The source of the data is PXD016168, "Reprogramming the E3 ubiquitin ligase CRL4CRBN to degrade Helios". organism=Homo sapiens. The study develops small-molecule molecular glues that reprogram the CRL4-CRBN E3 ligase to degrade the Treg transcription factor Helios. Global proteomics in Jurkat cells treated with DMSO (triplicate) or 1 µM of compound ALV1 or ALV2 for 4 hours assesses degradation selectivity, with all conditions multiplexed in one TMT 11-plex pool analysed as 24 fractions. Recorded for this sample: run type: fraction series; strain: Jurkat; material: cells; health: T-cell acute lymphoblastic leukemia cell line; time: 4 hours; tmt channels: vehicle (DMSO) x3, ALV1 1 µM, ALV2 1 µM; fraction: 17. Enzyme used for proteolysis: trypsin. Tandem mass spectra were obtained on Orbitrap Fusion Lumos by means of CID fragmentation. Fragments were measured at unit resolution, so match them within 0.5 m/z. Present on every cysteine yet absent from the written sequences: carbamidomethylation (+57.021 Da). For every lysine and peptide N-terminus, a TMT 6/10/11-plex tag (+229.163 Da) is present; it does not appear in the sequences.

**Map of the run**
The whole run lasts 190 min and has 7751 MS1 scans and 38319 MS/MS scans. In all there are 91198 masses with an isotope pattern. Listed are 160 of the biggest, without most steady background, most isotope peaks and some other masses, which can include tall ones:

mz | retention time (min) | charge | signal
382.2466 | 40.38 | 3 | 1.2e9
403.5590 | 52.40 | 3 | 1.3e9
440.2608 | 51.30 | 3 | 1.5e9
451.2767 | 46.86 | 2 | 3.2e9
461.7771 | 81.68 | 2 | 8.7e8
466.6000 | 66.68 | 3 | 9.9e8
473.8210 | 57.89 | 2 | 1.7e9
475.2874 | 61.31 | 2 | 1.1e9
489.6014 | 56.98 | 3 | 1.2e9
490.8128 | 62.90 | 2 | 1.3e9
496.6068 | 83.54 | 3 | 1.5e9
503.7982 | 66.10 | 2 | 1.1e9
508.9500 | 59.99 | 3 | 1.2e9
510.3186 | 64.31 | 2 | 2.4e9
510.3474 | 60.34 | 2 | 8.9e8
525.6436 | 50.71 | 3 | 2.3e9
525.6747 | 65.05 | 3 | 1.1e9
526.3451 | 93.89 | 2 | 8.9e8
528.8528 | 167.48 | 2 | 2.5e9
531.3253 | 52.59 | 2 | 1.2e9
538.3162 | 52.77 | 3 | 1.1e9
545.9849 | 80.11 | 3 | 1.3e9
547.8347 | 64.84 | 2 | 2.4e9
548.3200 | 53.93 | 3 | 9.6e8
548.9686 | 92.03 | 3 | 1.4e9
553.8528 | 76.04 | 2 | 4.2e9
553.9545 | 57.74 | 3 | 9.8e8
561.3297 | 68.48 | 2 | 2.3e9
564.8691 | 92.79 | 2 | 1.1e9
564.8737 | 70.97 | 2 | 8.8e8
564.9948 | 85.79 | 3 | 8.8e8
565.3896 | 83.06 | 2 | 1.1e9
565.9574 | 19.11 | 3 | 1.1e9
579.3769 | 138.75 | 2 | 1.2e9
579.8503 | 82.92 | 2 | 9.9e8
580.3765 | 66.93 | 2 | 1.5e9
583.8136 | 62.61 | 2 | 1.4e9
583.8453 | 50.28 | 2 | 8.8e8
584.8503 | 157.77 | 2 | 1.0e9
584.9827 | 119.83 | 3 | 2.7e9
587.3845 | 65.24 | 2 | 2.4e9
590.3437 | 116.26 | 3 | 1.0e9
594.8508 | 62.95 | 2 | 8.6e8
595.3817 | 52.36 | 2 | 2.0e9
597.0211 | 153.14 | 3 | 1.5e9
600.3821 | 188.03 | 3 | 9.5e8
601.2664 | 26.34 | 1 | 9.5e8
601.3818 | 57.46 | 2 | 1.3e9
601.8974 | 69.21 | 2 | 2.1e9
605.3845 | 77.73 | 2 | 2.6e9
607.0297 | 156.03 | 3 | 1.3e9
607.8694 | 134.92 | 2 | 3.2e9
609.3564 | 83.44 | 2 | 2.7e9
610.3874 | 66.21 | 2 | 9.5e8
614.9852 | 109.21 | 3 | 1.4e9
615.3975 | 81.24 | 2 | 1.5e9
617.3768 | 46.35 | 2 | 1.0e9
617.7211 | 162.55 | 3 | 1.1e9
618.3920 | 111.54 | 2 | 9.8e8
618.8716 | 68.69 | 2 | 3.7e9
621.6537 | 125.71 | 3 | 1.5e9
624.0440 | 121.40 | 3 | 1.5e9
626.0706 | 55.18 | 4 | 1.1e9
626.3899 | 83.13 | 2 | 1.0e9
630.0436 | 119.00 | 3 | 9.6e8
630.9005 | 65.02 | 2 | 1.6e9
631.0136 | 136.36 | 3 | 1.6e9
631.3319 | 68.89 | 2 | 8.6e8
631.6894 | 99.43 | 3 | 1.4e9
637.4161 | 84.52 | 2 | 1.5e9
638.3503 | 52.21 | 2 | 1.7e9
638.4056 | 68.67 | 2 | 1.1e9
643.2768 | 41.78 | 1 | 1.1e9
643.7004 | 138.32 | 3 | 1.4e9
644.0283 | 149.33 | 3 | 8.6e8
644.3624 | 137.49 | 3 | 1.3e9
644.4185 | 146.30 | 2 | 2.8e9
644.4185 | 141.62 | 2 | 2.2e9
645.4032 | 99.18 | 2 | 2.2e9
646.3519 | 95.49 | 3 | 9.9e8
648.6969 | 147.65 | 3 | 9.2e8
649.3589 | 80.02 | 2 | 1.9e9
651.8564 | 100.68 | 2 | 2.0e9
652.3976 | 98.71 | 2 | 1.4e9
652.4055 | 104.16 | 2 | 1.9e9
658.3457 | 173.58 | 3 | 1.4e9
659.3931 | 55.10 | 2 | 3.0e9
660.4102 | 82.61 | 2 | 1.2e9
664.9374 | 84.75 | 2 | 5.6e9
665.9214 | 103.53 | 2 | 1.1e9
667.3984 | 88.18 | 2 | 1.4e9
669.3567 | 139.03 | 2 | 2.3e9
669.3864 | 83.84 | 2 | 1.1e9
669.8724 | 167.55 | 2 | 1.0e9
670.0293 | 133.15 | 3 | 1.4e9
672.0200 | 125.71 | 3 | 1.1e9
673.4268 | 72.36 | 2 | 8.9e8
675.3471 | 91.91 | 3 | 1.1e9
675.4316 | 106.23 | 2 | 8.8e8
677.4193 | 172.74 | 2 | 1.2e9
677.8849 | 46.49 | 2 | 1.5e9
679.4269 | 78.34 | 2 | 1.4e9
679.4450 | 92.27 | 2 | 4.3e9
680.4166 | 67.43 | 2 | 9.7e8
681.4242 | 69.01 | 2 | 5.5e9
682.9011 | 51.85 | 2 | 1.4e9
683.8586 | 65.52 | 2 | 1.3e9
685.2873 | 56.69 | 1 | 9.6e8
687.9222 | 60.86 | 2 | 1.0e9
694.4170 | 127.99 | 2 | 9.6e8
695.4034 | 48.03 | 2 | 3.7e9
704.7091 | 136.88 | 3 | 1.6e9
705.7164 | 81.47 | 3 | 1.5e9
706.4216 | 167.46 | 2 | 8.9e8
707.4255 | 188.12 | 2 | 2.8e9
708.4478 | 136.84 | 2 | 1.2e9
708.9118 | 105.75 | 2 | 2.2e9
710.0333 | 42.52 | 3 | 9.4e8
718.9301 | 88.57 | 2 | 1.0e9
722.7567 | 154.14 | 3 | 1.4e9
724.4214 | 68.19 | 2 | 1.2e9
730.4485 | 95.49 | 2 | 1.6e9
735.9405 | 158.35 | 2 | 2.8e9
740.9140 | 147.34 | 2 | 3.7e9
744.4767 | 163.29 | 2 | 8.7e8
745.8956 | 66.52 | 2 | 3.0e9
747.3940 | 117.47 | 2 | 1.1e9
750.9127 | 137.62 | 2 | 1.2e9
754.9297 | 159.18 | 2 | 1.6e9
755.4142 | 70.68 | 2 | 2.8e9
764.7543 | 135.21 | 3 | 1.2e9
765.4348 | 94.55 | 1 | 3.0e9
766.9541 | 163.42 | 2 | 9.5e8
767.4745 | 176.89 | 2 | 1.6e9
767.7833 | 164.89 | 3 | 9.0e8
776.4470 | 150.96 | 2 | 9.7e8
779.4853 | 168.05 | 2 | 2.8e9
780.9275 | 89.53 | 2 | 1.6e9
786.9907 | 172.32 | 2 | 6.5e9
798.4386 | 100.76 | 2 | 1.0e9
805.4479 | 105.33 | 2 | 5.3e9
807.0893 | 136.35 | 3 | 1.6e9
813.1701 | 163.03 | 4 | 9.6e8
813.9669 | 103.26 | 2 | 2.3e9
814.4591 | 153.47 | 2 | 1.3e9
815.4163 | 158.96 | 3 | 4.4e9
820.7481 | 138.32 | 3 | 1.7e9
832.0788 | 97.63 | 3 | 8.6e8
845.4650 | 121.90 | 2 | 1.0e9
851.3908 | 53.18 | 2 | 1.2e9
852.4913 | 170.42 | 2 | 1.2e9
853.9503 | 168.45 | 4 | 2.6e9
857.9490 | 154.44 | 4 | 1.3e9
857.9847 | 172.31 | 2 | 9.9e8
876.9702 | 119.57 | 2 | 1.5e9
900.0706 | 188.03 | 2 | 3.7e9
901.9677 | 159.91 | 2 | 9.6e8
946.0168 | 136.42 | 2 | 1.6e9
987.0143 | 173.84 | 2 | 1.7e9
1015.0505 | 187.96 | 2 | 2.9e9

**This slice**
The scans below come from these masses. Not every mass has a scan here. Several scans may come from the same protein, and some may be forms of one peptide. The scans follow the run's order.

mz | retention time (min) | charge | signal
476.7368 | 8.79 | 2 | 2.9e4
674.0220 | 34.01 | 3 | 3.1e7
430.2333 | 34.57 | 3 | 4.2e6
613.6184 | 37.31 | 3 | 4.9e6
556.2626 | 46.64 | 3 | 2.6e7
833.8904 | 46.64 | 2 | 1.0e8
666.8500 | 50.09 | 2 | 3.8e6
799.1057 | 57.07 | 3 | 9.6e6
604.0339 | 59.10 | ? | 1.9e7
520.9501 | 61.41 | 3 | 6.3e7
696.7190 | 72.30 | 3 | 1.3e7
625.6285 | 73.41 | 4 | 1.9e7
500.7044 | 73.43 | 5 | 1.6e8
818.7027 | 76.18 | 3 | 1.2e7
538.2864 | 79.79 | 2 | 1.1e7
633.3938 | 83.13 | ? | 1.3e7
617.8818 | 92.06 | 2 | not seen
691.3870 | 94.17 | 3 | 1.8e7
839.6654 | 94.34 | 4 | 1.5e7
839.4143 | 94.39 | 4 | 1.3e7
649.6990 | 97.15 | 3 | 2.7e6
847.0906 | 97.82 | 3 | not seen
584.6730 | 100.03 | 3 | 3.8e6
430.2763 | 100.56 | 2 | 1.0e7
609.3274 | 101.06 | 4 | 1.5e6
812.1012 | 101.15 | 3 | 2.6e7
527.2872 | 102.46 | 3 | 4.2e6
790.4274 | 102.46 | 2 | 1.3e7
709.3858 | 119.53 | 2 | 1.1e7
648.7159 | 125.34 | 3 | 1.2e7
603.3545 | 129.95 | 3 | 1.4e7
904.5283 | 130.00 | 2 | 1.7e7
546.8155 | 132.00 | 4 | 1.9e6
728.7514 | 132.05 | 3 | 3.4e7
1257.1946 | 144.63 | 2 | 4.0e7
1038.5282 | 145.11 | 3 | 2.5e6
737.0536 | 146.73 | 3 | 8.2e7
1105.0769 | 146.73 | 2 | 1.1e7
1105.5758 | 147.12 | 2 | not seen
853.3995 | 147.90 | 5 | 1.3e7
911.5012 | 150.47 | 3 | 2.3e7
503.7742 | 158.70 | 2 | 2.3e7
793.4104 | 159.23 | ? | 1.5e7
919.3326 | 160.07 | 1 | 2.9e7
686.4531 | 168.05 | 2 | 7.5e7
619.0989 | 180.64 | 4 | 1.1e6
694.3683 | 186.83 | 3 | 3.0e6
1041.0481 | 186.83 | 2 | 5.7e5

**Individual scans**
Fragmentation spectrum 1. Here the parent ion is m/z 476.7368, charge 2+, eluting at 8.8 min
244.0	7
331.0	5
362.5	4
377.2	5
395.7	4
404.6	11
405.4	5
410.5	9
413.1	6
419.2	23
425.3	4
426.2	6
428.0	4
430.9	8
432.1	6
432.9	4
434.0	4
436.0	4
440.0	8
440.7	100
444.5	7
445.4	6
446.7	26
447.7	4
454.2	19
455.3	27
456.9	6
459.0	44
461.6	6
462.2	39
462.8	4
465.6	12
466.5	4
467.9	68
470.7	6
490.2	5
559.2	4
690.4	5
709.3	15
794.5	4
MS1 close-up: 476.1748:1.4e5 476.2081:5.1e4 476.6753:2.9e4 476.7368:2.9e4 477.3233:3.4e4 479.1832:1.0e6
Best hit: none found

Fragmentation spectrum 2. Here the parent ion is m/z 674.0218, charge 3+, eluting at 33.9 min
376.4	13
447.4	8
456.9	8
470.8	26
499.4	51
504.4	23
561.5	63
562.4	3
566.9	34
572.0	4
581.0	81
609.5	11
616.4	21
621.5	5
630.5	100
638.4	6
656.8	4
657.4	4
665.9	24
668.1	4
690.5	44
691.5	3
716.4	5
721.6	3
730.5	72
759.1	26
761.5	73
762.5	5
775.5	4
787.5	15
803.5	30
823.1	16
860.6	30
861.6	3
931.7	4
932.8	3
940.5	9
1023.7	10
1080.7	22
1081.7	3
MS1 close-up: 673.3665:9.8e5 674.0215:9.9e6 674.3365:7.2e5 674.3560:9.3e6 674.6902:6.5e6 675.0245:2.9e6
Best hit: DSSGNLHGYVAEGGAK
Confidence in the match: confident, 99%
Source protein: Aldehyde dehydrogenase family 16 member A1 (ALDH16A1, Q8IZ83)
Peak assignments: 630.5 = b10²⁺; 581.0 = b9²⁺; 761.5 = y6; 730.5 = b12²⁺; 561.5 = y4; 499.4 = b8²⁺; 690.5 = y5; 803.5 = b6; 860.6 = y7; 470.8 = b7²⁺; 759.1 = b13²⁺; 665.9 = y11²⁺ or b11²⁺; 504.4 = y3; 1080.7 = y9; 823.1 = b15²⁺; 787.5 = b14²⁺; 376.4 = y1; 609.5 = y10²⁺; 1023.7 = y8; 940.5 = b7; 447.4 = y2; 621.5 = b10-H2O²⁺; 762.5 = y6 iso1; 572.0 = b9-H2O²⁺; 775.5 = a6; 668.1 = precursor-H2O³⁺; 721.6 = b12-H2O²⁺; 1081.7 = y9 iso1; 691.5 = y5 iso1; 861.6 = y7 iso1; 562.4 = y4 iso1

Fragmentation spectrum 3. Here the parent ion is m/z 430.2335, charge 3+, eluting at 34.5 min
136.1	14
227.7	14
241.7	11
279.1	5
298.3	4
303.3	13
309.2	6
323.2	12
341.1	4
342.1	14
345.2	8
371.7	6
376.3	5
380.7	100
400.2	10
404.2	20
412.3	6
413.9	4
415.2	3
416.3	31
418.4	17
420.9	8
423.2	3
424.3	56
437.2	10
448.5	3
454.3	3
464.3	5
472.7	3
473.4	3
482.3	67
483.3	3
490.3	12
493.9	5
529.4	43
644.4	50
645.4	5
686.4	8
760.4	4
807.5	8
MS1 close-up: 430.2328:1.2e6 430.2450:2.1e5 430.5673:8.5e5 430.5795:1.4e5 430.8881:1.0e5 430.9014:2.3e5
Best hit: DHYDLLQR
Confidence in the match: confident, 99%
Source protein: Mitogen-activated protein kinase kinase kinase kinase 1 (MAP4K1, Q92918)
Peak assignments: 380.7 = b4²⁺; 482.3 = b2; 424.3 = precursor-H2O³⁺; 644.4 = y5; 529.4 = y4; 416.3 = y3; 404.2 = y6²⁺; 136.1 = immonium Y; 303.3 = y2; 241.7 = b2²⁺; 437.2 = b5²⁺; 807.5 = y6; 345.2 = b1; 493.9 = b6²⁺; 760.4 = b4; 472.7 = y7²⁺; 483.3 = b2 iso1; 454.3 = a2

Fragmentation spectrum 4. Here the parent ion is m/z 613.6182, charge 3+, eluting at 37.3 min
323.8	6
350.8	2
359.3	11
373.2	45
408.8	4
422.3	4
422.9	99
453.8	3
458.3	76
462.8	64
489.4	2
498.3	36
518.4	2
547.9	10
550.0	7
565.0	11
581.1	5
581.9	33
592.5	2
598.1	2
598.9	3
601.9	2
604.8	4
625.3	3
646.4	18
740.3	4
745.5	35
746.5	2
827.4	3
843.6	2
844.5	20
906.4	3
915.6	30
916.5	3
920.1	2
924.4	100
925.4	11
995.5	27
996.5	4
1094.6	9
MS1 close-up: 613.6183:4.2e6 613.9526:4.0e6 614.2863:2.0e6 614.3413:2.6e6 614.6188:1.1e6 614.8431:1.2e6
Best hit: AGCQVVAPSDMM[Oxidation]DGR
Confidence in the match: tentative, 60%
Competing matches: AGCQVVAPSDM[Oxidation]MDGR (doubtful, 35%)
Source protein: Delta-aminolevulinic acid dehydratase (ALAD, P13716)
Peak assignments, assuming the first: 924.4 = y8; 422.9 = b6²⁺; 458.3 = b7²⁺; 462.8 = y8²⁺; 373.2 = b5²⁺; 498.3 = y9²⁺; 745.5 = b5; 915.6 = b7; 995.5 = y9; 844.5 = b6; 646.4 = b4; 925.4 = y8 iso1; 547.9 = y10²⁺; 1094.6 = y10; 996.5 = y9 iso1; 740.3 = y6; 827.4 = y7; 916.5 = b7 iso1; 906.4 = y8-H2O; 598.9 = b10-H2O²⁺; 625.3 = y5; 453.8 = y8-H2O²⁺; 518.4 = b3; 746.5 = b5 iso1; 489.4 = y9-H2O²⁺

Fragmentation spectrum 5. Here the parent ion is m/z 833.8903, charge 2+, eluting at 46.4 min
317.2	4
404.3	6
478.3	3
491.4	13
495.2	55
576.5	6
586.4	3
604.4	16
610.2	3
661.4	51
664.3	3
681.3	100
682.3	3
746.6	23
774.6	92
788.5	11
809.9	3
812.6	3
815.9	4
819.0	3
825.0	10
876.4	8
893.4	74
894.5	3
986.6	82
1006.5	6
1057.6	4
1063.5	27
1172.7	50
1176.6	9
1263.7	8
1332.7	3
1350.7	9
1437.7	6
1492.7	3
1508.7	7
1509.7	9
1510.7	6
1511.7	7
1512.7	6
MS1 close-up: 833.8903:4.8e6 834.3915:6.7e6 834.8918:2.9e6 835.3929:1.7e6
Best hit: SSSLGIPDADCCR
Confidence in the match: confident, 99%
Source protein: Mitogen-activated protein kinase kinase kinase kinase 1 (MAP4K1, Q92918)
Peak assignments: 681.3 = y5; 774.6 = b6; 986.6 = b8; 893.4 = y7; 495.2 = y3; 661.4 = b5; 1172.7 = b10; 1063.5 = y9; 746.6 = a6; 604.4 = b4; 491.4 = b3; 825.0 = precursor-H2O²⁺; 1350.7 = y12; 1176.6 = y10; 876.4 = y7-NH3; 1263.7 = y11; 404.3 = b2; 576.5 = a4; 1006.5 = y8; 1057.6 = b9; 586.4 = b4-H2O; 894.5 = y7 iso1; 1492.7 = b12; 610.2 = y4; 682.3 = y5 iso1; 478.3 = y3-NH3; 664.3 = y5-NH3; 1332.7 = b11

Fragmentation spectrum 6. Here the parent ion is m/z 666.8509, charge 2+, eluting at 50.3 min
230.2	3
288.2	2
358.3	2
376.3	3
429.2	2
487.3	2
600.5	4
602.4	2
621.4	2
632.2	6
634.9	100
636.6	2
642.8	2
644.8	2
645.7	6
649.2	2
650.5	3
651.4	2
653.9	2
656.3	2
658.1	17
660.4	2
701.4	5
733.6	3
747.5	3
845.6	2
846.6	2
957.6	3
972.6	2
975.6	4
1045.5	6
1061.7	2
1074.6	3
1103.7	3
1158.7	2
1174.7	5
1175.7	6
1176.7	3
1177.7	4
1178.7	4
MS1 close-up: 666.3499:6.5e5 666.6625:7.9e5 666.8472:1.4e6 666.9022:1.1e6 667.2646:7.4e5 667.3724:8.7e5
Best hit: QLEM[Oxidation]WQPR
Confidence in the match: fairly confident, 90%
Source protein: Midasin (MDN1, Q9NU22)
Peak assignments: 658.1 = precursor-H2O²⁺; 975.6 = y7; 600.5 = b3; 957.6 = y7-H2O; 747.5 = b4; 733.6 = y5; 1158.7 = b7; 358.3 = b1; 1061.7 = b6

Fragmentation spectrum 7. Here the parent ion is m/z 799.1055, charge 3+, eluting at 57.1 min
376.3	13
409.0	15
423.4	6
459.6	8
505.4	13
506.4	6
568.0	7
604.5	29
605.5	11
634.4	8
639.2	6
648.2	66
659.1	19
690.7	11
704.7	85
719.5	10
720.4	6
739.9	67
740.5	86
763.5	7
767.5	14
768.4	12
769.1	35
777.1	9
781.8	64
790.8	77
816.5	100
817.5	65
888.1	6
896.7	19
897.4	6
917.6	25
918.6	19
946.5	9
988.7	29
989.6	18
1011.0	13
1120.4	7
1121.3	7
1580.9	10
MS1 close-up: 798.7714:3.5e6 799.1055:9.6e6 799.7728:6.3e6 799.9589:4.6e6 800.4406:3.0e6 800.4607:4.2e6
Best hit: KEETSTCIATPDVEK
Confidence in the match: confident, 99%
Source protein: PHD finger protein 20-like protein 1 (PHF20L1, A8MW92)
Peak assignments: 816.5 = y5; 704.7 = b8²⁺; 790.8 = b10²⁺; 739.9 = b9²⁺; 648.2 = b7²⁺; 781.8 = b10-H2O²⁺; 604.5 = y3; 988.7 = y7; 917.6 = y6; 896.7 = b12²⁺; 989.6 = y7 iso1; 409.0 = y5²⁺; 505.4 = y2; 1011.0 = b14²⁺; 376.3 = y1; 605.5 = y3 iso1; 719.5 = y4; 946.5 = b4 or b13²⁺; 459.6 = y6²⁺; 568.0 = b6²⁺; 639.2 = b7-H2O²⁺; 506.4 = y2 iso1; 423.4 = b3²⁺; 720.4 = y4 iso1

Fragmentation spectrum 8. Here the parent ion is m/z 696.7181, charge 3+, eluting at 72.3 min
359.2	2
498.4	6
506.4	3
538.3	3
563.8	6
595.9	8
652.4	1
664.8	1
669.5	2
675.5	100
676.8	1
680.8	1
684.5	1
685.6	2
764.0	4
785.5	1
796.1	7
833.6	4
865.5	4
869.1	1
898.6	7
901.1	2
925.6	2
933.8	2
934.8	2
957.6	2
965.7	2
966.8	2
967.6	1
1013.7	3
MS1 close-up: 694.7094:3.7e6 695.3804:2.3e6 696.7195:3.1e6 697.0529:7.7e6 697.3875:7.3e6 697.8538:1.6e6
Best hit: EPM[Oxidation]KDDITGEPLIR
Confidence in the match: confident, 99%
Source protein: Adenylate kinase 2, mitochondrial (AK2, P54819)
Peak assignments: 595.9 = b6²⁺; 898.6 = y8; 796.1 = b10²⁺; 498.4 = y4; 865.5 = y13²⁺; 538.3 = b5²⁺; 1013.7 = y9; 359.2 = b1; 785.5 = y7

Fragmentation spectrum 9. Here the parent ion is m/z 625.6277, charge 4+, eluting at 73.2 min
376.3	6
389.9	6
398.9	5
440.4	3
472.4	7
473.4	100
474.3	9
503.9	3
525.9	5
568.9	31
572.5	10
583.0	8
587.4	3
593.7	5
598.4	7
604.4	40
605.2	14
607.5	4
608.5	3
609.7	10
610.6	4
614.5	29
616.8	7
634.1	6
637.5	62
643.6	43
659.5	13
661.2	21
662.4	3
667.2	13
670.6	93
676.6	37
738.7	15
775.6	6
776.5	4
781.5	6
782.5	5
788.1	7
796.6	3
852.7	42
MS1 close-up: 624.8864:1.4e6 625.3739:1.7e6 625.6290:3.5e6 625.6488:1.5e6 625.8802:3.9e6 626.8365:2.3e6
Best hit: IELHGKPIEVEHSVPK
Confidence in the match: confident, 99%
Source protein: Insulin-like growth factor 2 mRNA-binding protein 3 (IGF2BP3, O00425)
Peak assignments: 473.4 = y2; 643.6 = b13³⁺; 852.7 = b11²⁺; 676.6 = b14³⁺; 614.5 = b12³⁺; 738.7 = b9²⁺; 659.5 = y4; 572.5 = y3; 474.3 = y2 iso1; 472.4 = b2; 788.1 = b10²⁺; 376.3 = y1; 634.1 = y9²⁺; 796.6 = y5

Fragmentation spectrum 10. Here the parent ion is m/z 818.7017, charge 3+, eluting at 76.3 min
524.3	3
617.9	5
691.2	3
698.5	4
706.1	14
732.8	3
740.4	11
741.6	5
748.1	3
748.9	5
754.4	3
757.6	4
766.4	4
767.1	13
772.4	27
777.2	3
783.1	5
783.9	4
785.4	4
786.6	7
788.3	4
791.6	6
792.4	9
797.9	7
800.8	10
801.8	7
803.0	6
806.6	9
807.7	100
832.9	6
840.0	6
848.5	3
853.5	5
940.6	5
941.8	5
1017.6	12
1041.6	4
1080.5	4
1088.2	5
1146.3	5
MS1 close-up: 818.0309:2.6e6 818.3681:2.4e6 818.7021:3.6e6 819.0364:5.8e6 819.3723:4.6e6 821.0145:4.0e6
Best hit: no confident match

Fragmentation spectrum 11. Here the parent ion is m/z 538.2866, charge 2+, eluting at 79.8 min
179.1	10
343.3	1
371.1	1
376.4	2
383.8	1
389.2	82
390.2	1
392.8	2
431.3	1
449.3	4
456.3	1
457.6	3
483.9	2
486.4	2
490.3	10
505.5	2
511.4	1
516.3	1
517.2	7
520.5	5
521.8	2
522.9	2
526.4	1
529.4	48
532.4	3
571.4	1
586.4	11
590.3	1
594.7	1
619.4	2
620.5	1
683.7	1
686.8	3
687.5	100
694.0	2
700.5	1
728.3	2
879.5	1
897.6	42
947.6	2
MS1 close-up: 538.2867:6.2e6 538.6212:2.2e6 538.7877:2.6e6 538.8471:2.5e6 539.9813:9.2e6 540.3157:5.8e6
Best hit: NLETPLC
Confidence in the match: fairly confident, 95%
Source protein: Adenylate kinase 2, mitochondrial (AK2, P54819)
Peak assignments: 687.5 = b4; 389.2 = y3; 529.4 = precursor-H2O²⁺; 897.6 = b6; 586.4 = b3; 179.1 = y1; 490.3 = y4; 619.4 = y5; 390.2 = y3 iso1

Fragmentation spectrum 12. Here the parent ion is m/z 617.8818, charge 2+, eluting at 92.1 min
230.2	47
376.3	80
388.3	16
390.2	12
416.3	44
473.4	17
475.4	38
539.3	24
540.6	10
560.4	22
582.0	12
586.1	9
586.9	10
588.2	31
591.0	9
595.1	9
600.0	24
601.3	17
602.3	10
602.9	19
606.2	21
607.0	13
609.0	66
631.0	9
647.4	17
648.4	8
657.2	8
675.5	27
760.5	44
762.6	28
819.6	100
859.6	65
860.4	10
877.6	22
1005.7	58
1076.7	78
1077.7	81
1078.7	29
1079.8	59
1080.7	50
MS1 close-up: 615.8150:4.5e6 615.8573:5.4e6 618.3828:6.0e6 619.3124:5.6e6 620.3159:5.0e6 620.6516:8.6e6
Best hit: WGSSIVK
Confidence in the match: fairly confident, 90%
Competing matches: WGSSLVK (doubtful, 5%)
Source protein: DENN domain-containing protein 4C (DENND4C, Q5VZ89) (or a close relative)
Peak assignments, assuming the first: 819.6 = y6; 376.3 = y1; 609.0 = precursor-H2O²⁺; 859.6 = b6; 760.5 = b5; 416.3 = b1; 475.4 = y2; 762.6 = y5; 675.5 = y4; 560.4 = b3; 473.4 = b2; 647.4 = b4; 388.3 = a1; 860.4 = b6 iso1; 648.4 = b4 iso1

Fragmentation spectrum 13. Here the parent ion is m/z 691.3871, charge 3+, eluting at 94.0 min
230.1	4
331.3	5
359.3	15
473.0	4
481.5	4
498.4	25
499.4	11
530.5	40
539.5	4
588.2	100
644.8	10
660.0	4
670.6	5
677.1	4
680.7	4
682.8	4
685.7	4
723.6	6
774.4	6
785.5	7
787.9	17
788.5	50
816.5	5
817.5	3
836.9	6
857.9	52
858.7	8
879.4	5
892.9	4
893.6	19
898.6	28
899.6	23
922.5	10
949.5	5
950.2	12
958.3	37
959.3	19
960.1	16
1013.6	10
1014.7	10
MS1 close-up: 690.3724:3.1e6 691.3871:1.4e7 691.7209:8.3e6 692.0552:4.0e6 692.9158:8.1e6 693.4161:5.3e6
Compared with scan 8, the neutral mass is about 15.99 Da lighter. Recurring here: scan 8's b1, y4, y7, y8 and y9. Moved by the same mass, divided by the ion's charge: scan 8's b5²⁺ to 530.5, b6²⁺ to 588.2, b10²⁺ to 787.9, y13²⁺ to 857.9.
Best hit: EPMKDDITGEPLIR
Confidence in the match: confident, 99%
Source protein: Adenylate kinase 2, mitochondrial (AK2, P54819)
Peak assignments: 588.2 = b6²⁺; 857.9 = y13²⁺; 530.5 = b5²⁺; 898.6 = y8; 498.4 = y4; 787.9 = b10²⁺; 359.3 = b1; 499.4 = y4 iso1; 644.8 = b7²⁺; 1013.6 = y9; 785.5 = y7; 723.6 = b9²⁺; 949.5 = b13²⁺; 331.3 = a1; 473.0 = b4²⁺

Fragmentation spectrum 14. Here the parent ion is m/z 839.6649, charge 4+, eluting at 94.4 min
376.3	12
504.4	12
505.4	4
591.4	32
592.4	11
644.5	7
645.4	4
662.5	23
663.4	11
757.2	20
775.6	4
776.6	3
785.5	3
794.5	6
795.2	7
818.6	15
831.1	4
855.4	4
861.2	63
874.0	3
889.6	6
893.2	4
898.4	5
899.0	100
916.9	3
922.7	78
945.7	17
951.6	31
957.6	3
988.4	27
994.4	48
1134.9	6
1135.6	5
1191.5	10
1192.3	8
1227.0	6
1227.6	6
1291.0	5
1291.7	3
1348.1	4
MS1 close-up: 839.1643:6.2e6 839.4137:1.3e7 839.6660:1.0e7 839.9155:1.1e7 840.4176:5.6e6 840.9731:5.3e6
Best hit: EEHGSGAADANQAEGHESNFIAQLASQK isolated at M+1
Confidence in the match: tentative, 50%
Competing matches: EEHGSGAADANQAEGHESN[Deamidated]FIAQLASQK (doubtful, 20%); EEHGSGAADAN[Deamidated]QAEGHESNFIAQLASQK (doubtful, 15%); something unlisted (doubtful, 15%)
Source protein: Midasin (MDN1, Q9NU22)
Peak assignments, assuming the first: 591.4 = y3; 662.5 = y4; 818.6 = b15-H2O²⁺; 376.3 = y1; 504.4 = y2; 592.4 = y3 iso1; 663.4 = y4 iso1; 1191.5 = b21²⁺; 644.5 = y4-H2O; 505.4 = y2 iso1; 775.6 = y5; 957.6 = y7-NH3

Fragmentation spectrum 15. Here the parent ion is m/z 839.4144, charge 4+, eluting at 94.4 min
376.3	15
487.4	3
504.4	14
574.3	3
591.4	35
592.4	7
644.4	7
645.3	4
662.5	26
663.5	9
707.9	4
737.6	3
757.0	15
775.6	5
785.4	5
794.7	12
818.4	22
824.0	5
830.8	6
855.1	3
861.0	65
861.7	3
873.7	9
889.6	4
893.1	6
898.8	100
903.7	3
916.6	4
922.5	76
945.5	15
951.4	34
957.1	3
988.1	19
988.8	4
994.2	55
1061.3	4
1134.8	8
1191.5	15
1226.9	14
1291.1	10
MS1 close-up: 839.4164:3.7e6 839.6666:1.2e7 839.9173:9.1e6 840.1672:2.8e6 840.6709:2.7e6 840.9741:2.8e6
Best hit: EEHGSGAADANQAEGHESNFIAQLASQK
Confidence in the match: fairly confident, 90%
Source protein: Midasin (MDN1, Q9NU22)
Peak assignments: 898.8 = b24³⁺; 922.5 = b25³⁺; 861.0 = b23³⁺; 994.2 = b27³⁺; 591.4 = y3; 951.4 = b26³⁺ or b17-H2O²⁺; 662.5 = y4; 818.4 = b22³⁺ or b15-H2O²⁺; 757.0 = b20³⁺; 376.3 = y1; 1191.5 = b21²⁺; 1226.9 = b22²⁺; 504.4 = y2; 794.7 = b21³⁺; 663.5 = y4 iso1; 1134.8 = b20²⁺; 644.4 = y4-H2O; 592.4 = y3 iso1; 775.6 = y5; 707.9 = b19³⁺; 1061.3 = b19²⁺; 574.3 = y3-NH3; 487.4 = y2-NH3; 903.7 = y6

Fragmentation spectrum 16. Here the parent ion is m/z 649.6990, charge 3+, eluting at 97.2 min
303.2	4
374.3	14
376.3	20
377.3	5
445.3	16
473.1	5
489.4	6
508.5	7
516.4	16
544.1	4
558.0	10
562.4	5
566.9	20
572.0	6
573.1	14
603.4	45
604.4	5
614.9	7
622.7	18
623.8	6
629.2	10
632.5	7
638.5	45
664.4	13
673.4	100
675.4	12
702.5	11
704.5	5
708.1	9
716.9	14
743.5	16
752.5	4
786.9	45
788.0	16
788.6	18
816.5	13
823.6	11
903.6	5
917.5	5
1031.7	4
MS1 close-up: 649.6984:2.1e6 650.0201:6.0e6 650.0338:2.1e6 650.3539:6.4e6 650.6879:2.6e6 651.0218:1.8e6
Best hit: TQQQ[Deamidated]VEAEVTNIK
Confidence in the match: doubtful, 25%
Competing matches: TQ[Deamidated]QQVEAEVTNIK (doubtful, 20%); TQQ[Deamidated]QVEAEVTNIK (doubtful, 20%); something unlisted (doubtful, 35%)
Source protein: COP9 signalosome complex subunit 7b (COPS7B, Q9H9Q2), if the peptide is right
Peak assignments, assuming the first: 786.9 = b12²⁺; 603.4 = y3; 566.9 = y8²⁺; 376.3 = y1; 622.7 = b9²⁺; 573.1 = b8²⁺; 558.0 = y8-H2O²⁺; 508.5 = b7²⁺; 489.4 = y2; 704.5 = y4; 604.4 = y3 iso1; 377.3 = y1 iso1; 303.2 = a1

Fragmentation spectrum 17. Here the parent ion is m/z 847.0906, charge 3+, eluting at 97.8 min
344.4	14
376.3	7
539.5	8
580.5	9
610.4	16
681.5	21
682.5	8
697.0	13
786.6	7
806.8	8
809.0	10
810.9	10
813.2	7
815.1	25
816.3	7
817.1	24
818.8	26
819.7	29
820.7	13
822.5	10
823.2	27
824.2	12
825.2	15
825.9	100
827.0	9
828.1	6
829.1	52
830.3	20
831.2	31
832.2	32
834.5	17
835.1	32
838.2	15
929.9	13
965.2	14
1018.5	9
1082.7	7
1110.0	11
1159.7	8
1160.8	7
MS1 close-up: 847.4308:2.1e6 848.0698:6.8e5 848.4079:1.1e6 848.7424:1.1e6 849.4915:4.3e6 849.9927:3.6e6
Best hit: VNCLDENGM[Oxidation]TPLMHAAYK isolated at M+1
Confidence in the match: leaning, 75%
Competing matches: VNCLDEN[Deamidated]GM[Oxidation]TPLMHAAYK (doubtful, 5%); something unlisted (doubtful, 20%)
Source protein: Ankyrin repeat and MYND domain-containing protein 2 (ANKMY2, Q8IV38), if the peptide is right
Peak assignments, assuming the first: 831.2 = b5; 818.8 = y5; 681.5 = y4; 610.4 = y3; 965.2 = b15²⁺; 929.9 = b14²⁺; 580.5 = y8²⁺; 539.5 = y2; 682.5 = y4 iso1; 1159.7 = y8; 786.6 = b12-H2O²⁺; 376.3 = y1; 1160.8 = y8 iso1

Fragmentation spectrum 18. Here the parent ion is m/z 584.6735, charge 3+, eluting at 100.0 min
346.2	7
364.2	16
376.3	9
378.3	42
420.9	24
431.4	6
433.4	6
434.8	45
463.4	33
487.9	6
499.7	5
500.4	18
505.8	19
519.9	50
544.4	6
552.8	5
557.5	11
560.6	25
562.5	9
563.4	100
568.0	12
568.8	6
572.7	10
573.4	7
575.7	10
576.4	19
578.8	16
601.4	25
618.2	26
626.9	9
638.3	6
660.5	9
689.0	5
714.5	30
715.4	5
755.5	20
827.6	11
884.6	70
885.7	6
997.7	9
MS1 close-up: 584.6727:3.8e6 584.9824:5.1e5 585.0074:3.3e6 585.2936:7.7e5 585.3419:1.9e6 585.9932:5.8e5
Best hit: QLM[Oxidation]HLGLLTPVER
Confidence in the match: confident, 99%
Source protein: DENN domain-containing protein 4C (DENND4C, Q5VZ89)
Peak assignments: 884.6 = y8; 519.9 = b7²⁺; 434.8 = b5²⁺; 378.3 = b4²⁺; 463.4 = b6²⁺; 714.5 = y6; 601.4 = y5; 755.5 = b4; 576.4 = b8²⁺; 500.4 = y4; 578.8 = precursor-H2O³⁺; 568.0 = y10²⁺; 827.6 = y7; 997.7 = y9; 626.9 = b9²⁺; 885.7 = y8 iso1; 715.4 = y6 iso1; 689.0 = y12-H2O²⁺; 499.7 = y9²⁺

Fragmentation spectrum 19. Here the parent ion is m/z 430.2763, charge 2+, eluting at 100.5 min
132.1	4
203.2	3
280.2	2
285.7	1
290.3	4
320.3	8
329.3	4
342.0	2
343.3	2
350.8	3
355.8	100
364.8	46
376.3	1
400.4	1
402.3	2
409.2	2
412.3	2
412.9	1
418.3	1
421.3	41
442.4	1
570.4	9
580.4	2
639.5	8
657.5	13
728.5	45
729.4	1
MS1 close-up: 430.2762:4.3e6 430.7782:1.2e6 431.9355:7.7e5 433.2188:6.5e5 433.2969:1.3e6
Best hit: VAGITGL
Confidence in the match: doubtful, 20%
Competing matches: VAGITGI (doubtful, 15%); something unlisted (leaning, 65%)
Source protein: Mitogen-activated protein kinase kinase kinase kinase 1 (MAP4K1, Q92918) (or a close relative), if the peptide is right
Peak assignments, assuming the first: 728.5 = b6; 421.3 = precursor-H2O²⁺; 570.4 = b4; 132.1 = y1; 290.3 = y3; 329.3 = b1; 729.4 = b6 iso1; 442.4 = y5-H2O; 400.4 = b2

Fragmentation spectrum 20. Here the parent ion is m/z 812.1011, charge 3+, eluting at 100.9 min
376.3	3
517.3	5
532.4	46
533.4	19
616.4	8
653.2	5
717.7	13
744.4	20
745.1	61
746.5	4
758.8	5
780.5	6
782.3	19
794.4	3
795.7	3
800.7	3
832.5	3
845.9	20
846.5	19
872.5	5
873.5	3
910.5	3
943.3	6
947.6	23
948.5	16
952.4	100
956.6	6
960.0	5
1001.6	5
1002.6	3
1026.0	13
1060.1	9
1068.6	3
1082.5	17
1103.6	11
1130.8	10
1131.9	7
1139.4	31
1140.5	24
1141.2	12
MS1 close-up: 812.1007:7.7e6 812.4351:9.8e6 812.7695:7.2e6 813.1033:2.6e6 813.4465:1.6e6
Best hit: SSLVESDKEEQPDFLPR
Confidence in the match: confident, 99%
Source protein: Midasin (MDN1, Q9NU22)
Peak assignments: 952.4 = b13²⁺; 532.4 = y4; 947.6 = b7; 845.9 = b11²⁺ or y12²⁺; 744.4 = y6; 782.3 = b10²⁺; 533.4 = y4 iso1; 1082.5 = b15²⁺; 948.5 = b7 iso1; 717.7 = b9²⁺; 1130.8 = b16²⁺; 616.4 = b4; 517.3 = b3; 1001.6 = y8; 872.5 = y7; 653.2 = b8²⁺; 873.5 = y7 iso1; 832.5 = b6; 1002.6 = y8 iso1; 376.3 = a2

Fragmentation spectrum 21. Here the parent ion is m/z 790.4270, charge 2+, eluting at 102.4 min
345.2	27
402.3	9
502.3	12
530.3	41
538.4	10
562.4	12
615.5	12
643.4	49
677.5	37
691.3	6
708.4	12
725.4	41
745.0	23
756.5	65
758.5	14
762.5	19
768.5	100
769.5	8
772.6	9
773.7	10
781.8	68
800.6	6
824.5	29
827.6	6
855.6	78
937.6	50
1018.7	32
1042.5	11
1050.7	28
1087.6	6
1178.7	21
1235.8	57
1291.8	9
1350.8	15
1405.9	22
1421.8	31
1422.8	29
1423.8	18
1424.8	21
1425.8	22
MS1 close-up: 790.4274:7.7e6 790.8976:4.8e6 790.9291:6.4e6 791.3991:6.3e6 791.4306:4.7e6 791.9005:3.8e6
Best hit: DGQILVYCLNR
Confidence in the match: confident, 99%
Source protein: Midasin (MDN1, Q9NU22)
Peak assignments: 855.6 = b6; 781.8 = precursor-H2O²⁺; 756.5 = b5; 1235.8 = y10; 937.6 = y7; 643.4 = b4; 725.4 = y5; 530.3 = b3; 1018.7 = b7; 824.5 = y6; 1050.7 = y8; 345.2 = b1; 1405.9 = b10; 1178.7 = y9 or b8; 615.5 = a4; 562.4 = y4; 708.4 = y5-NH3; 502.3 = a3; 402.3 = b2 or y3; 1291.8 = b9; 827.6 = a6

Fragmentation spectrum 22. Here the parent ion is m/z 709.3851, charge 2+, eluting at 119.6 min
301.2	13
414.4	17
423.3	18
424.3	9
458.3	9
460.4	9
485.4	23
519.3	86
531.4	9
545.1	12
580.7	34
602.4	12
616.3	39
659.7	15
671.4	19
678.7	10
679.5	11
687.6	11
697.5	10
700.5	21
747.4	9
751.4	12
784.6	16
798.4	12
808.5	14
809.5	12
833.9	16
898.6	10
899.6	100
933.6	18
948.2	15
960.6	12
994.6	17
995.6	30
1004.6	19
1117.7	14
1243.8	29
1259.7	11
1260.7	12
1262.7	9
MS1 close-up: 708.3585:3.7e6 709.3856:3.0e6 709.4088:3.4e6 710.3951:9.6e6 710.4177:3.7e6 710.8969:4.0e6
Best hit: ALAWLDTQDR
Confidence in the match: confident, 99%
Source protein: Aldehyde dehydrogenase family 16 member A1 (ALDH16A1, Q8IZ83)
Peak assignments: 899.6 = b6; 519.3 = y4; 1243.8 = b9; 485.4 = b3; 700.5 = precursor-H2O²⁺; 1004.6 = y8; 671.4 = b4; 933.6 = y7; 414.4 = b2; 784.6 = b5; 1117.7 = y9; 301.2 = b1; 747.4 = y6

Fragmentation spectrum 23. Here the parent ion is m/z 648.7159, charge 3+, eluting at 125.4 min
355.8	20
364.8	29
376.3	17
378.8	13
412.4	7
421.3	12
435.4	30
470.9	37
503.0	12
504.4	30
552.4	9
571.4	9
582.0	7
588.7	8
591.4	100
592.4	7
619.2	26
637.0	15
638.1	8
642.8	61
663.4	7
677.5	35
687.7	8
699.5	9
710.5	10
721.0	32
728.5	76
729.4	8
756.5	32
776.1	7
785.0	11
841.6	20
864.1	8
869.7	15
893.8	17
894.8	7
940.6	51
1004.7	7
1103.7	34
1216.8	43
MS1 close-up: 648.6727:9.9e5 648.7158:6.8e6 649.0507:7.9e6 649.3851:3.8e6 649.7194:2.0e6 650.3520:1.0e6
Best hit: EVLQGLAYLHSQK
Confidence in the match: confident, 99%
Source protein: Mitogen-activated protein kinase kinase kinase kinase 1 (MAP4K1, Q92918)
Peak assignments: 591.4 = y3; 728.5 = y4; 642.8 = precursor-H2O³⁺; 940.6 = b7; 1216.8 = b9; 470.9 = b7²⁺; 677.5 = b10²⁺; 1103.7 = b8; 721.0 = b11²⁺; 756.5 = b5; 504.4 = y2; 435.4 = b6²⁺; 364.8 = y4²⁺; 841.6 = y5; 376.3 = y1; 869.7 = b6; 378.8 = b5²⁺; 503.0 = y6²⁺; 421.3 = y5²⁺; 710.5 = y4-H2O; 699.5 = b4; 552.4 = b8²⁺; 571.4 = b3; 729.4 = y4 iso1; 687.7 = y10²⁺; 592.4 = y3 iso1; 1004.7 = y6; 776.1 = b12-H2O²⁺

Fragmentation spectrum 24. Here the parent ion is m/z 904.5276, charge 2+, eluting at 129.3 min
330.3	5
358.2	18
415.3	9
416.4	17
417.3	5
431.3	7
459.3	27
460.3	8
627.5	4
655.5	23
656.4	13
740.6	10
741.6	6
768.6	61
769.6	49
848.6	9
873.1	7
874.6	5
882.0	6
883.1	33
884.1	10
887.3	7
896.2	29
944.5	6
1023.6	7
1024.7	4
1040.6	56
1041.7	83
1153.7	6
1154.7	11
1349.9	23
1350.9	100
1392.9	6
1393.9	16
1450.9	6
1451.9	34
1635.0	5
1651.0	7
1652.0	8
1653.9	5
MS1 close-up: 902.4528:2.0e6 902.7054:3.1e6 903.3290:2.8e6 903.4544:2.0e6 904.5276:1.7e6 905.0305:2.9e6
Best hit: QTPVLPPTITDQIR
Confidence in the match: fairly confident, 90%
Source protein: General transcription factor IIH subunit 4 (GTF2H4, Q92759)
Peak assignments: 768.6 = b5; 1040.6 = y9; 459.3 = b2; 1349.9 = y12; 655.5 = b4; 358.2 = b1; 416.4 = y3; 656.4 = b4 iso1; 740.6 = a5; 848.6 = b6-NH3; 460.3 = b2 iso1; 431.3 = a2; 1023.6 = y9-NH3; 944.5 = b7-H2O; 1450.9 = y13; 1153.7 = y10; 1392.9 = b11; 417.3 = y3 iso1; 330.3 = a1; 627.5 = a4; 1024.7 = y9-NH3 iso1

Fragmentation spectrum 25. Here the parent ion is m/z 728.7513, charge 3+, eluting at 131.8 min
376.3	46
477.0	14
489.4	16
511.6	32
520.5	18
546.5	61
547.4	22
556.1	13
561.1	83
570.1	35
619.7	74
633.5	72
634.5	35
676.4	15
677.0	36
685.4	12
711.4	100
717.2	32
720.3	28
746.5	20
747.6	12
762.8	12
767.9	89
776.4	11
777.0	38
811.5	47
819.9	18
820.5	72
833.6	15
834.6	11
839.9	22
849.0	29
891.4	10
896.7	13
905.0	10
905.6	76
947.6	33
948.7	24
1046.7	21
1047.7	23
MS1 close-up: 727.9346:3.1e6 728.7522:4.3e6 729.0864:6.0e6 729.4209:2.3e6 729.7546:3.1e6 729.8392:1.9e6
Best hit: SSPHGSLGSVVNSLSGLK
Confidence in the match: confident, 99%
Source protein: DENN domain-containing protein 4C (DENND4C, Q5VZ89)
Peak assignments: 619.7 = b11²⁺; 633.5 = y4; 546.5 = y3; 376.3 = y1; 634.5 = y4 iso1; 570.1 = b10²⁺; 947.6 = y7; 720.3 = b13²⁺; 948.7 = y7 iso1; 547.4 = y3 iso1; 1046.7 = y8; 746.5 = y5; 520.5 = b9²⁺; 819.9 = b15²⁺; 489.4 = y2; 833.6 = y6; 676.4 = b12²⁺; 477.0 = b8²⁺; 747.6 = y5 iso1; 776.4 = b14²⁺; 891.4 = y16²⁺; 905.0 = b17²⁺

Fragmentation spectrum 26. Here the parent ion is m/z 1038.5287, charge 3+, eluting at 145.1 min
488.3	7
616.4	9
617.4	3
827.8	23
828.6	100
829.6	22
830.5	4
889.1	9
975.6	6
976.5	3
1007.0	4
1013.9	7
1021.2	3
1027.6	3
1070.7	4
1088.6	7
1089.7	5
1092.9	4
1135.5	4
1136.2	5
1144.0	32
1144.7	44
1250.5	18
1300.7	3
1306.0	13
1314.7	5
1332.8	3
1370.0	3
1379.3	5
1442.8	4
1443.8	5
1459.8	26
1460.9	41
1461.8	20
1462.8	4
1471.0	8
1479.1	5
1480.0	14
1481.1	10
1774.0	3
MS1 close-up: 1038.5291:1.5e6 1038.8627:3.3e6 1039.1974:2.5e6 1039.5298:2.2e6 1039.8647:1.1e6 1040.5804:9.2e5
Best hit: EEQPDFLPRPTDGAASELSSIQNLNR
Confidence in the match: fairly confident, 90%
Source protein: Midasin (MDN1, Q9NU22)
Peak assignments: 1144.0 = y21²⁺; 1459.8 = y14; 616.4 = b3; 488.3 = b2; 1088.6 = b7; 1013.9 = y19²⁺; 975.6 = b6; 1089.7 = b7 iso1; 1314.7 = y12-NH3; 1442.8 = y14-NH3; 976.5 = b6 iso1; 617.4 = b3 iso1

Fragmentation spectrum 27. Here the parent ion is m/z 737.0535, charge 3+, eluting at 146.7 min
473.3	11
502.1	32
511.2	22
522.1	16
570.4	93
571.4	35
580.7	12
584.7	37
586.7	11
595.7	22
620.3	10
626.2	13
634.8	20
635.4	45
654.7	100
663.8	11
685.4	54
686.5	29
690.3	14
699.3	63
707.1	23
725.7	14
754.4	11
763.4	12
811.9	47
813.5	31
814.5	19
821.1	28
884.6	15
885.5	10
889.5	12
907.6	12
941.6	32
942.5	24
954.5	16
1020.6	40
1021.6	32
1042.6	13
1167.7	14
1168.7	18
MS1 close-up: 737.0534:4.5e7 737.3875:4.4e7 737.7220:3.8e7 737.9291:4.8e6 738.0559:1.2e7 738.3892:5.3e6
Best hit: LQEYGSIFTGAQDPGLQR
Confidence in the match: confident, 99%
Source protein: WAS protein family homolog 2 (WASH2P, Q6VEQ5) (or a close relative)
Peak assignments: 654.7 = b10-H2O²⁺; 570.4 = y5; 699.3 = b11²⁺; 685.4 = y6; 1020.6 = b7; 571.4 = y5 iso1; 1021.6 = b7 iso1; 941.6 = y9; 813.5 = y7; 686.5 = y6 iso1; 942.5 = y9 iso1; 595.7 = y11²⁺; 634.8 = b9²⁺; 814.5 = y7 iso1; 522.1 = y10²⁺; 884.6 = y8; 1167.7 = b8; 1042.6 = y10; 907.6 = b6; 763.4 = b4; 889.5 = b6-H2O; 663.8 = b10²⁺; 473.3 = y4; 885.5 = y8 iso1

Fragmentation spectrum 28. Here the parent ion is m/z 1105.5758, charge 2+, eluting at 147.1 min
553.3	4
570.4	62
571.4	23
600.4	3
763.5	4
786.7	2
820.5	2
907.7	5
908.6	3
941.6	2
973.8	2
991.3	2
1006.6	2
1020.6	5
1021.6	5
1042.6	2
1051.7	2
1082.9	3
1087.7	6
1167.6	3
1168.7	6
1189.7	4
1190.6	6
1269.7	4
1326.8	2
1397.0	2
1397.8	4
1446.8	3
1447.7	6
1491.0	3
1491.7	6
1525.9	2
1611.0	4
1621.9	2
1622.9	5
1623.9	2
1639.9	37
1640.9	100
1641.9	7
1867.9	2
Best hit: LQEYGSIFTGAQDPGLQR isolated at M+1
Confidence in the match: fairly confident, 85%
Competing matches: LQ[Deamidated]EYGSIFTGAQDPGLQR (doubtful, 10%)
Source protein: WAS protein family homolog 2 (WASH2P, Q6VEQ5) (or a close relative)
Peak assignments, assuming the first: 570.4 = y5; 1639.9 = b13; 571.4 = y5 iso1; 1020.6 = b7; 907.7 = b6; 1622.9 = b13-NH3; 1189.7 = y11; 553.3 = y5-NH3; 763.5 = b4; 908.6 = b6 iso1; 1167.6 = b8; 600.4 = b3; 1446.8 = y14; 820.5 = b5; 1042.6 = y10; 1621.9 = b13-H2O; 1397.0 = b11; 941.6 = y9; 1623.9 = b13-NH3 iso1

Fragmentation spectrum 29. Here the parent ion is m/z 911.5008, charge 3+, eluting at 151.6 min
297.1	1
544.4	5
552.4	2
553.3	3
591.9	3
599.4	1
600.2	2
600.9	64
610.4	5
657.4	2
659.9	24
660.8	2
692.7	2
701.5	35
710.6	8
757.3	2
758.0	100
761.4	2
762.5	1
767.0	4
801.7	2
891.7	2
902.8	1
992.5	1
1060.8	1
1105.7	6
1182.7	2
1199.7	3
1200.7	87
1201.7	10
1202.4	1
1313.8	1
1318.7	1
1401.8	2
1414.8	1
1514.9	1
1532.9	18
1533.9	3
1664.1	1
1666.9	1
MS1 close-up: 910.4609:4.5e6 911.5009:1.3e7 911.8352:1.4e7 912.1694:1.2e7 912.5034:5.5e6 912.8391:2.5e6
Best hit: AQGLYETINVTIPPGTQTDQK
Confidence in the match: confident, 99%
Source protein: DnaJ homolog subfamily A member 3, mitochondrial (DNAJA3, Q96EY1)
Peak assignments: 1200.7 = y9; 600.9 = y9²⁺; 701.5 = b11-H2O²⁺; 659.9 = b10²⁺; 1532.9 = b12; 710.6 = b11²⁺; 1105.7 = b8; 610.4 = b9²⁺; 767.0 = b12²⁺; 1533.9 = b12 iso1; 553.3 = b8²⁺; 1401.8 = b11-H2O; 1182.7 = y9-H2O; 1414.8 = y11; 1313.8 = y10; 599.4 = b4; 1318.7 = b10

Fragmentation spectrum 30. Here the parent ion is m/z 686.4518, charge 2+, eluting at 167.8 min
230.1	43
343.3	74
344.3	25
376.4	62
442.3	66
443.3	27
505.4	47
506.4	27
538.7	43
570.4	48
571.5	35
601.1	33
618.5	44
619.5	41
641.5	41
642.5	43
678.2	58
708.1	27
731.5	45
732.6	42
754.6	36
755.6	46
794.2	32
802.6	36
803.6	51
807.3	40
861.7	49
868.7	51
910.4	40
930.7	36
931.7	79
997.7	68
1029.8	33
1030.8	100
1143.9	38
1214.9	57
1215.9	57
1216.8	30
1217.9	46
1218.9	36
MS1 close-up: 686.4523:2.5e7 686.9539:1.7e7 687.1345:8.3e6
Best hit: LVQALLEK
Confidence in the match: confident, 99%
Source protein: Midasin (MDN1, Q9NU22)
Peak assignments: 343.3 = b1; 442.3 = b2; 376.4 = y1; 570.4 = b3; 505.4 = y2; 731.5 = y4; 618.5 = y3; 641.5 = b4; 754.6 = b5; 930.7 = y6; 802.6 = y5; 1029.8 = y7; 443.3 = b2 iso1

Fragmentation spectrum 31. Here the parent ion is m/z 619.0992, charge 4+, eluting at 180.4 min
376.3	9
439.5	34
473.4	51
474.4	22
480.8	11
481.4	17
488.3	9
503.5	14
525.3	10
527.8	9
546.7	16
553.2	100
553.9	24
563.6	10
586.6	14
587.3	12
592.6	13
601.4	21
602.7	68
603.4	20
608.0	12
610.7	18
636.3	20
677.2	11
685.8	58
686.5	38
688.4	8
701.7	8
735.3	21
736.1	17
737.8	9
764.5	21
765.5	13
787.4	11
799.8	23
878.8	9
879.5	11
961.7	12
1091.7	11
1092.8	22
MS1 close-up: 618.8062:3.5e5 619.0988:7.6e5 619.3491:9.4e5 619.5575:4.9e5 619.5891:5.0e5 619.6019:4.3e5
Best hit: not identified

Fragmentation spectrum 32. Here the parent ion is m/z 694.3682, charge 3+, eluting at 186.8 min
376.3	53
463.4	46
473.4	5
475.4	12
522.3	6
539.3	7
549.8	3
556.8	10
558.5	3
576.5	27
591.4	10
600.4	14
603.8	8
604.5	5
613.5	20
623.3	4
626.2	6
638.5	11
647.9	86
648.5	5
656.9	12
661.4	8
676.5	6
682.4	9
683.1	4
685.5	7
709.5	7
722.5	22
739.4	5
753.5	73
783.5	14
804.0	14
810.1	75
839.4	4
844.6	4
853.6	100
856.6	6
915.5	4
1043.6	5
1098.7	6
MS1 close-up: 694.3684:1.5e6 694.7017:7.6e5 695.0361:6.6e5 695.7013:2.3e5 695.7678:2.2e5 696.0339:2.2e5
Best hit: M[Oxidation]VFCPYYDAILSK
Confidence in the match: fairly confident, 90%
Source protein: T-complex protein 11-like protein 1 (TCP11L1, Q9NUJ3)
Peak assignments: 810.1 = b11²⁺; 753.5 = b10²⁺; 376.3 = y1; 463.4 = y2; 576.5 = y3; 783.5 = b4; 603.8 = b7²⁺; 661.4 = b8²⁺; 522.3 = b6²⁺; 1043.6 = b6; 623.3 = b3; 558.5 = y3-H2O

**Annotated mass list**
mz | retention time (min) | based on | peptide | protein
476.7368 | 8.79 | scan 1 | no label | -
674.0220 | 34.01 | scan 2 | DSSGNLHGYVAEGGAK | ALDH16A1
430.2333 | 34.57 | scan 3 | DHYDLLQR | MAP4K1
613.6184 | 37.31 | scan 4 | AGCQVVAPSDMM[Oxidation]DGR (site uncertain) | ALAD
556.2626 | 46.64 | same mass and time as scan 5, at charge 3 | SSSLGIPDADCCR | MAP4K1
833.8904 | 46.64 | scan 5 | SSSLGIPDADCCR | MAP4K1
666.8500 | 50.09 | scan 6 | QLEM[Oxidation]WQPR | MDN1
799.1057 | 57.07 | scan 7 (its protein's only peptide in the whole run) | KEETSTCIATPDVEK | PHF20L1 (rests on one peptide)
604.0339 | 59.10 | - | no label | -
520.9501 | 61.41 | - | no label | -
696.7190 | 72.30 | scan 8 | EPM[Oxidation]KDDITGEPLIR | AK2
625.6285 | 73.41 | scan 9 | IELHGKPIEVEHSVPK | IGF2BP3
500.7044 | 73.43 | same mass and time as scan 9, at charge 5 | IELHGKPIEVEHSVPK | IGF2BP3
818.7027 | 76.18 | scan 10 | no label | -
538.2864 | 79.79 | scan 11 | NLETPLC | AK2
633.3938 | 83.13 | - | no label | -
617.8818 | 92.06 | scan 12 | WGSSIVK | DENND4C (or a close relative)
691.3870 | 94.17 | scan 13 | EPMKDDITGEPLIR | AK2
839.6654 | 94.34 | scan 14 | EEHGSGAADANQAEGHESNFIAQLASQK isolated at M+1 (uncertain) | MDN1
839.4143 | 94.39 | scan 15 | EEHGSGAADANQAEGHESNFIAQLASQK | MDN1
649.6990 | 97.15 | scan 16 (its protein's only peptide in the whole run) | TQQQ[Deamidated]VEAEVTNIK (only a guess) | COPS7B, if the peptide is right (rests on one peptide)
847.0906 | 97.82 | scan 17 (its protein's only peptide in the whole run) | VNCLDENGM[Oxidation]TPLMHAAYK isolated at M+1 (uncertain) | ANKMY2, if the peptide is right (rests on one peptide)
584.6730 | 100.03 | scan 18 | QLM[Oxidation]HLGLLTPVER | DENND4C
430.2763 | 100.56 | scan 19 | VAGITGL (only a guess) | MAP4K1 (or a close relative), if the peptide is right
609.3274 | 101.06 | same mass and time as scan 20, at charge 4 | SSLVESDKEEQPDFLPR | MDN1
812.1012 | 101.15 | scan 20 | SSLVESDKEEQPDFLPR | MDN1
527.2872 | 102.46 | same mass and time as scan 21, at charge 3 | DGQILVYCLNR | MDN1
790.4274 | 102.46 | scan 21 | DGQILVYCLNR | MDN1
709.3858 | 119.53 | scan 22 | ALAWLDTQDR | ALDH16A1
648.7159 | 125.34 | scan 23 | EVLQGLAYLHSQK | MAP4K1
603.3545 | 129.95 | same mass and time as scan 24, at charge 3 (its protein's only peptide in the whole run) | QTPVLPPTITDQIR | GTF2H4 (rests on one peptide)
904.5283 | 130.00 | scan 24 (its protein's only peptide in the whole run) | QTPVLPPTITDQIR | GTF2H4 (rests on one peptide)
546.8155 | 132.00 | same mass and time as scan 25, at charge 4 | SSPHGSLGSVVNSLSGLK | DENND4C
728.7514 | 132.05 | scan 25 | SSPHGSLGSVVNSLSGLK | DENND4C
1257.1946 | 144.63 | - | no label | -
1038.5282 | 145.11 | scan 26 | EEQPDFLPRPTDGAASELSSIQNLNR | MDN1
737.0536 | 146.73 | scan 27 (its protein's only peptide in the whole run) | LQEYGSIFTGAQDPGLQR | WASH2P (or a close relative) (rests on one peptide)
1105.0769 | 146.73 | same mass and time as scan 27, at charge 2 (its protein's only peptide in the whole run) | LQEYGSIFTGAQDPGLQR | WASH2P (or a close relative) (rests on one peptide)
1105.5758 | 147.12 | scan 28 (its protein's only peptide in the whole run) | LQEYGSIFTGAQDPGLQR isolated at M+1 | WASH2P (or a close relative) (rests on one peptide)
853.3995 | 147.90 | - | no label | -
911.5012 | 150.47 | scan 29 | AQGLYETINVTIPPGTQTDQK | DNAJA3
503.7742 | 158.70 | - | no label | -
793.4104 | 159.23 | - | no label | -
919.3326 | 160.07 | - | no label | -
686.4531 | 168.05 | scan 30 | LVQALLEK | MDN1
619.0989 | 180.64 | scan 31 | no label | -
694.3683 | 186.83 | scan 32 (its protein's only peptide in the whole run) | M[Oxidation]VFCPYYDAILSK | TCP11L1 (rests on one peptide)
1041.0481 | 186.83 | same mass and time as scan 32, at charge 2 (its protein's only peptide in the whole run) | M[Oxidation]VFCPYYDAILSK | TCP11L1 (rests on one peptide)

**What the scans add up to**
- Scans 2 and 22: 2 peptides of Aldehyde dehydrogenase family 16 member A1 (ALDH16A1, Q8IZ83). These scans cover residues 29-38 and 549-564 of its 802 residues.
- Scans 3, 5 and 23: 3 peptides of Mitogen-activated protein kinase kinase kinase kinase 1 (MAP4K1, Q92918). These scans cover residues 15-22, 120-132 and 324-336 of its 833 residues. Scan 19 may belong here too.
- Scans 6, 14, 15, 20, 21, 26 and 30: 6 peptides of Midasin (MDN1, Q9NU22). These scans cover residues 2407-2414, 2457-2467, 3987-4020, 5061-5088 and 5291-5298 of its 5596 residues.
- Scans 8, 11 and 13: 2 peptides of Adenylate kinase 2, mitochondrial (AK2, P54819). These scans cover residues 86-92 and 161-174 of its 239 residues.
- Scans 12, 18 and 25: 3 peptides of DENN domain-containing protein 4C (DENND4C, Q5VZ89). These scans cover residues 288-300, 980-986 and 1332-1349 of its 1909 residues. 1 of the peptides could also come from a close relative.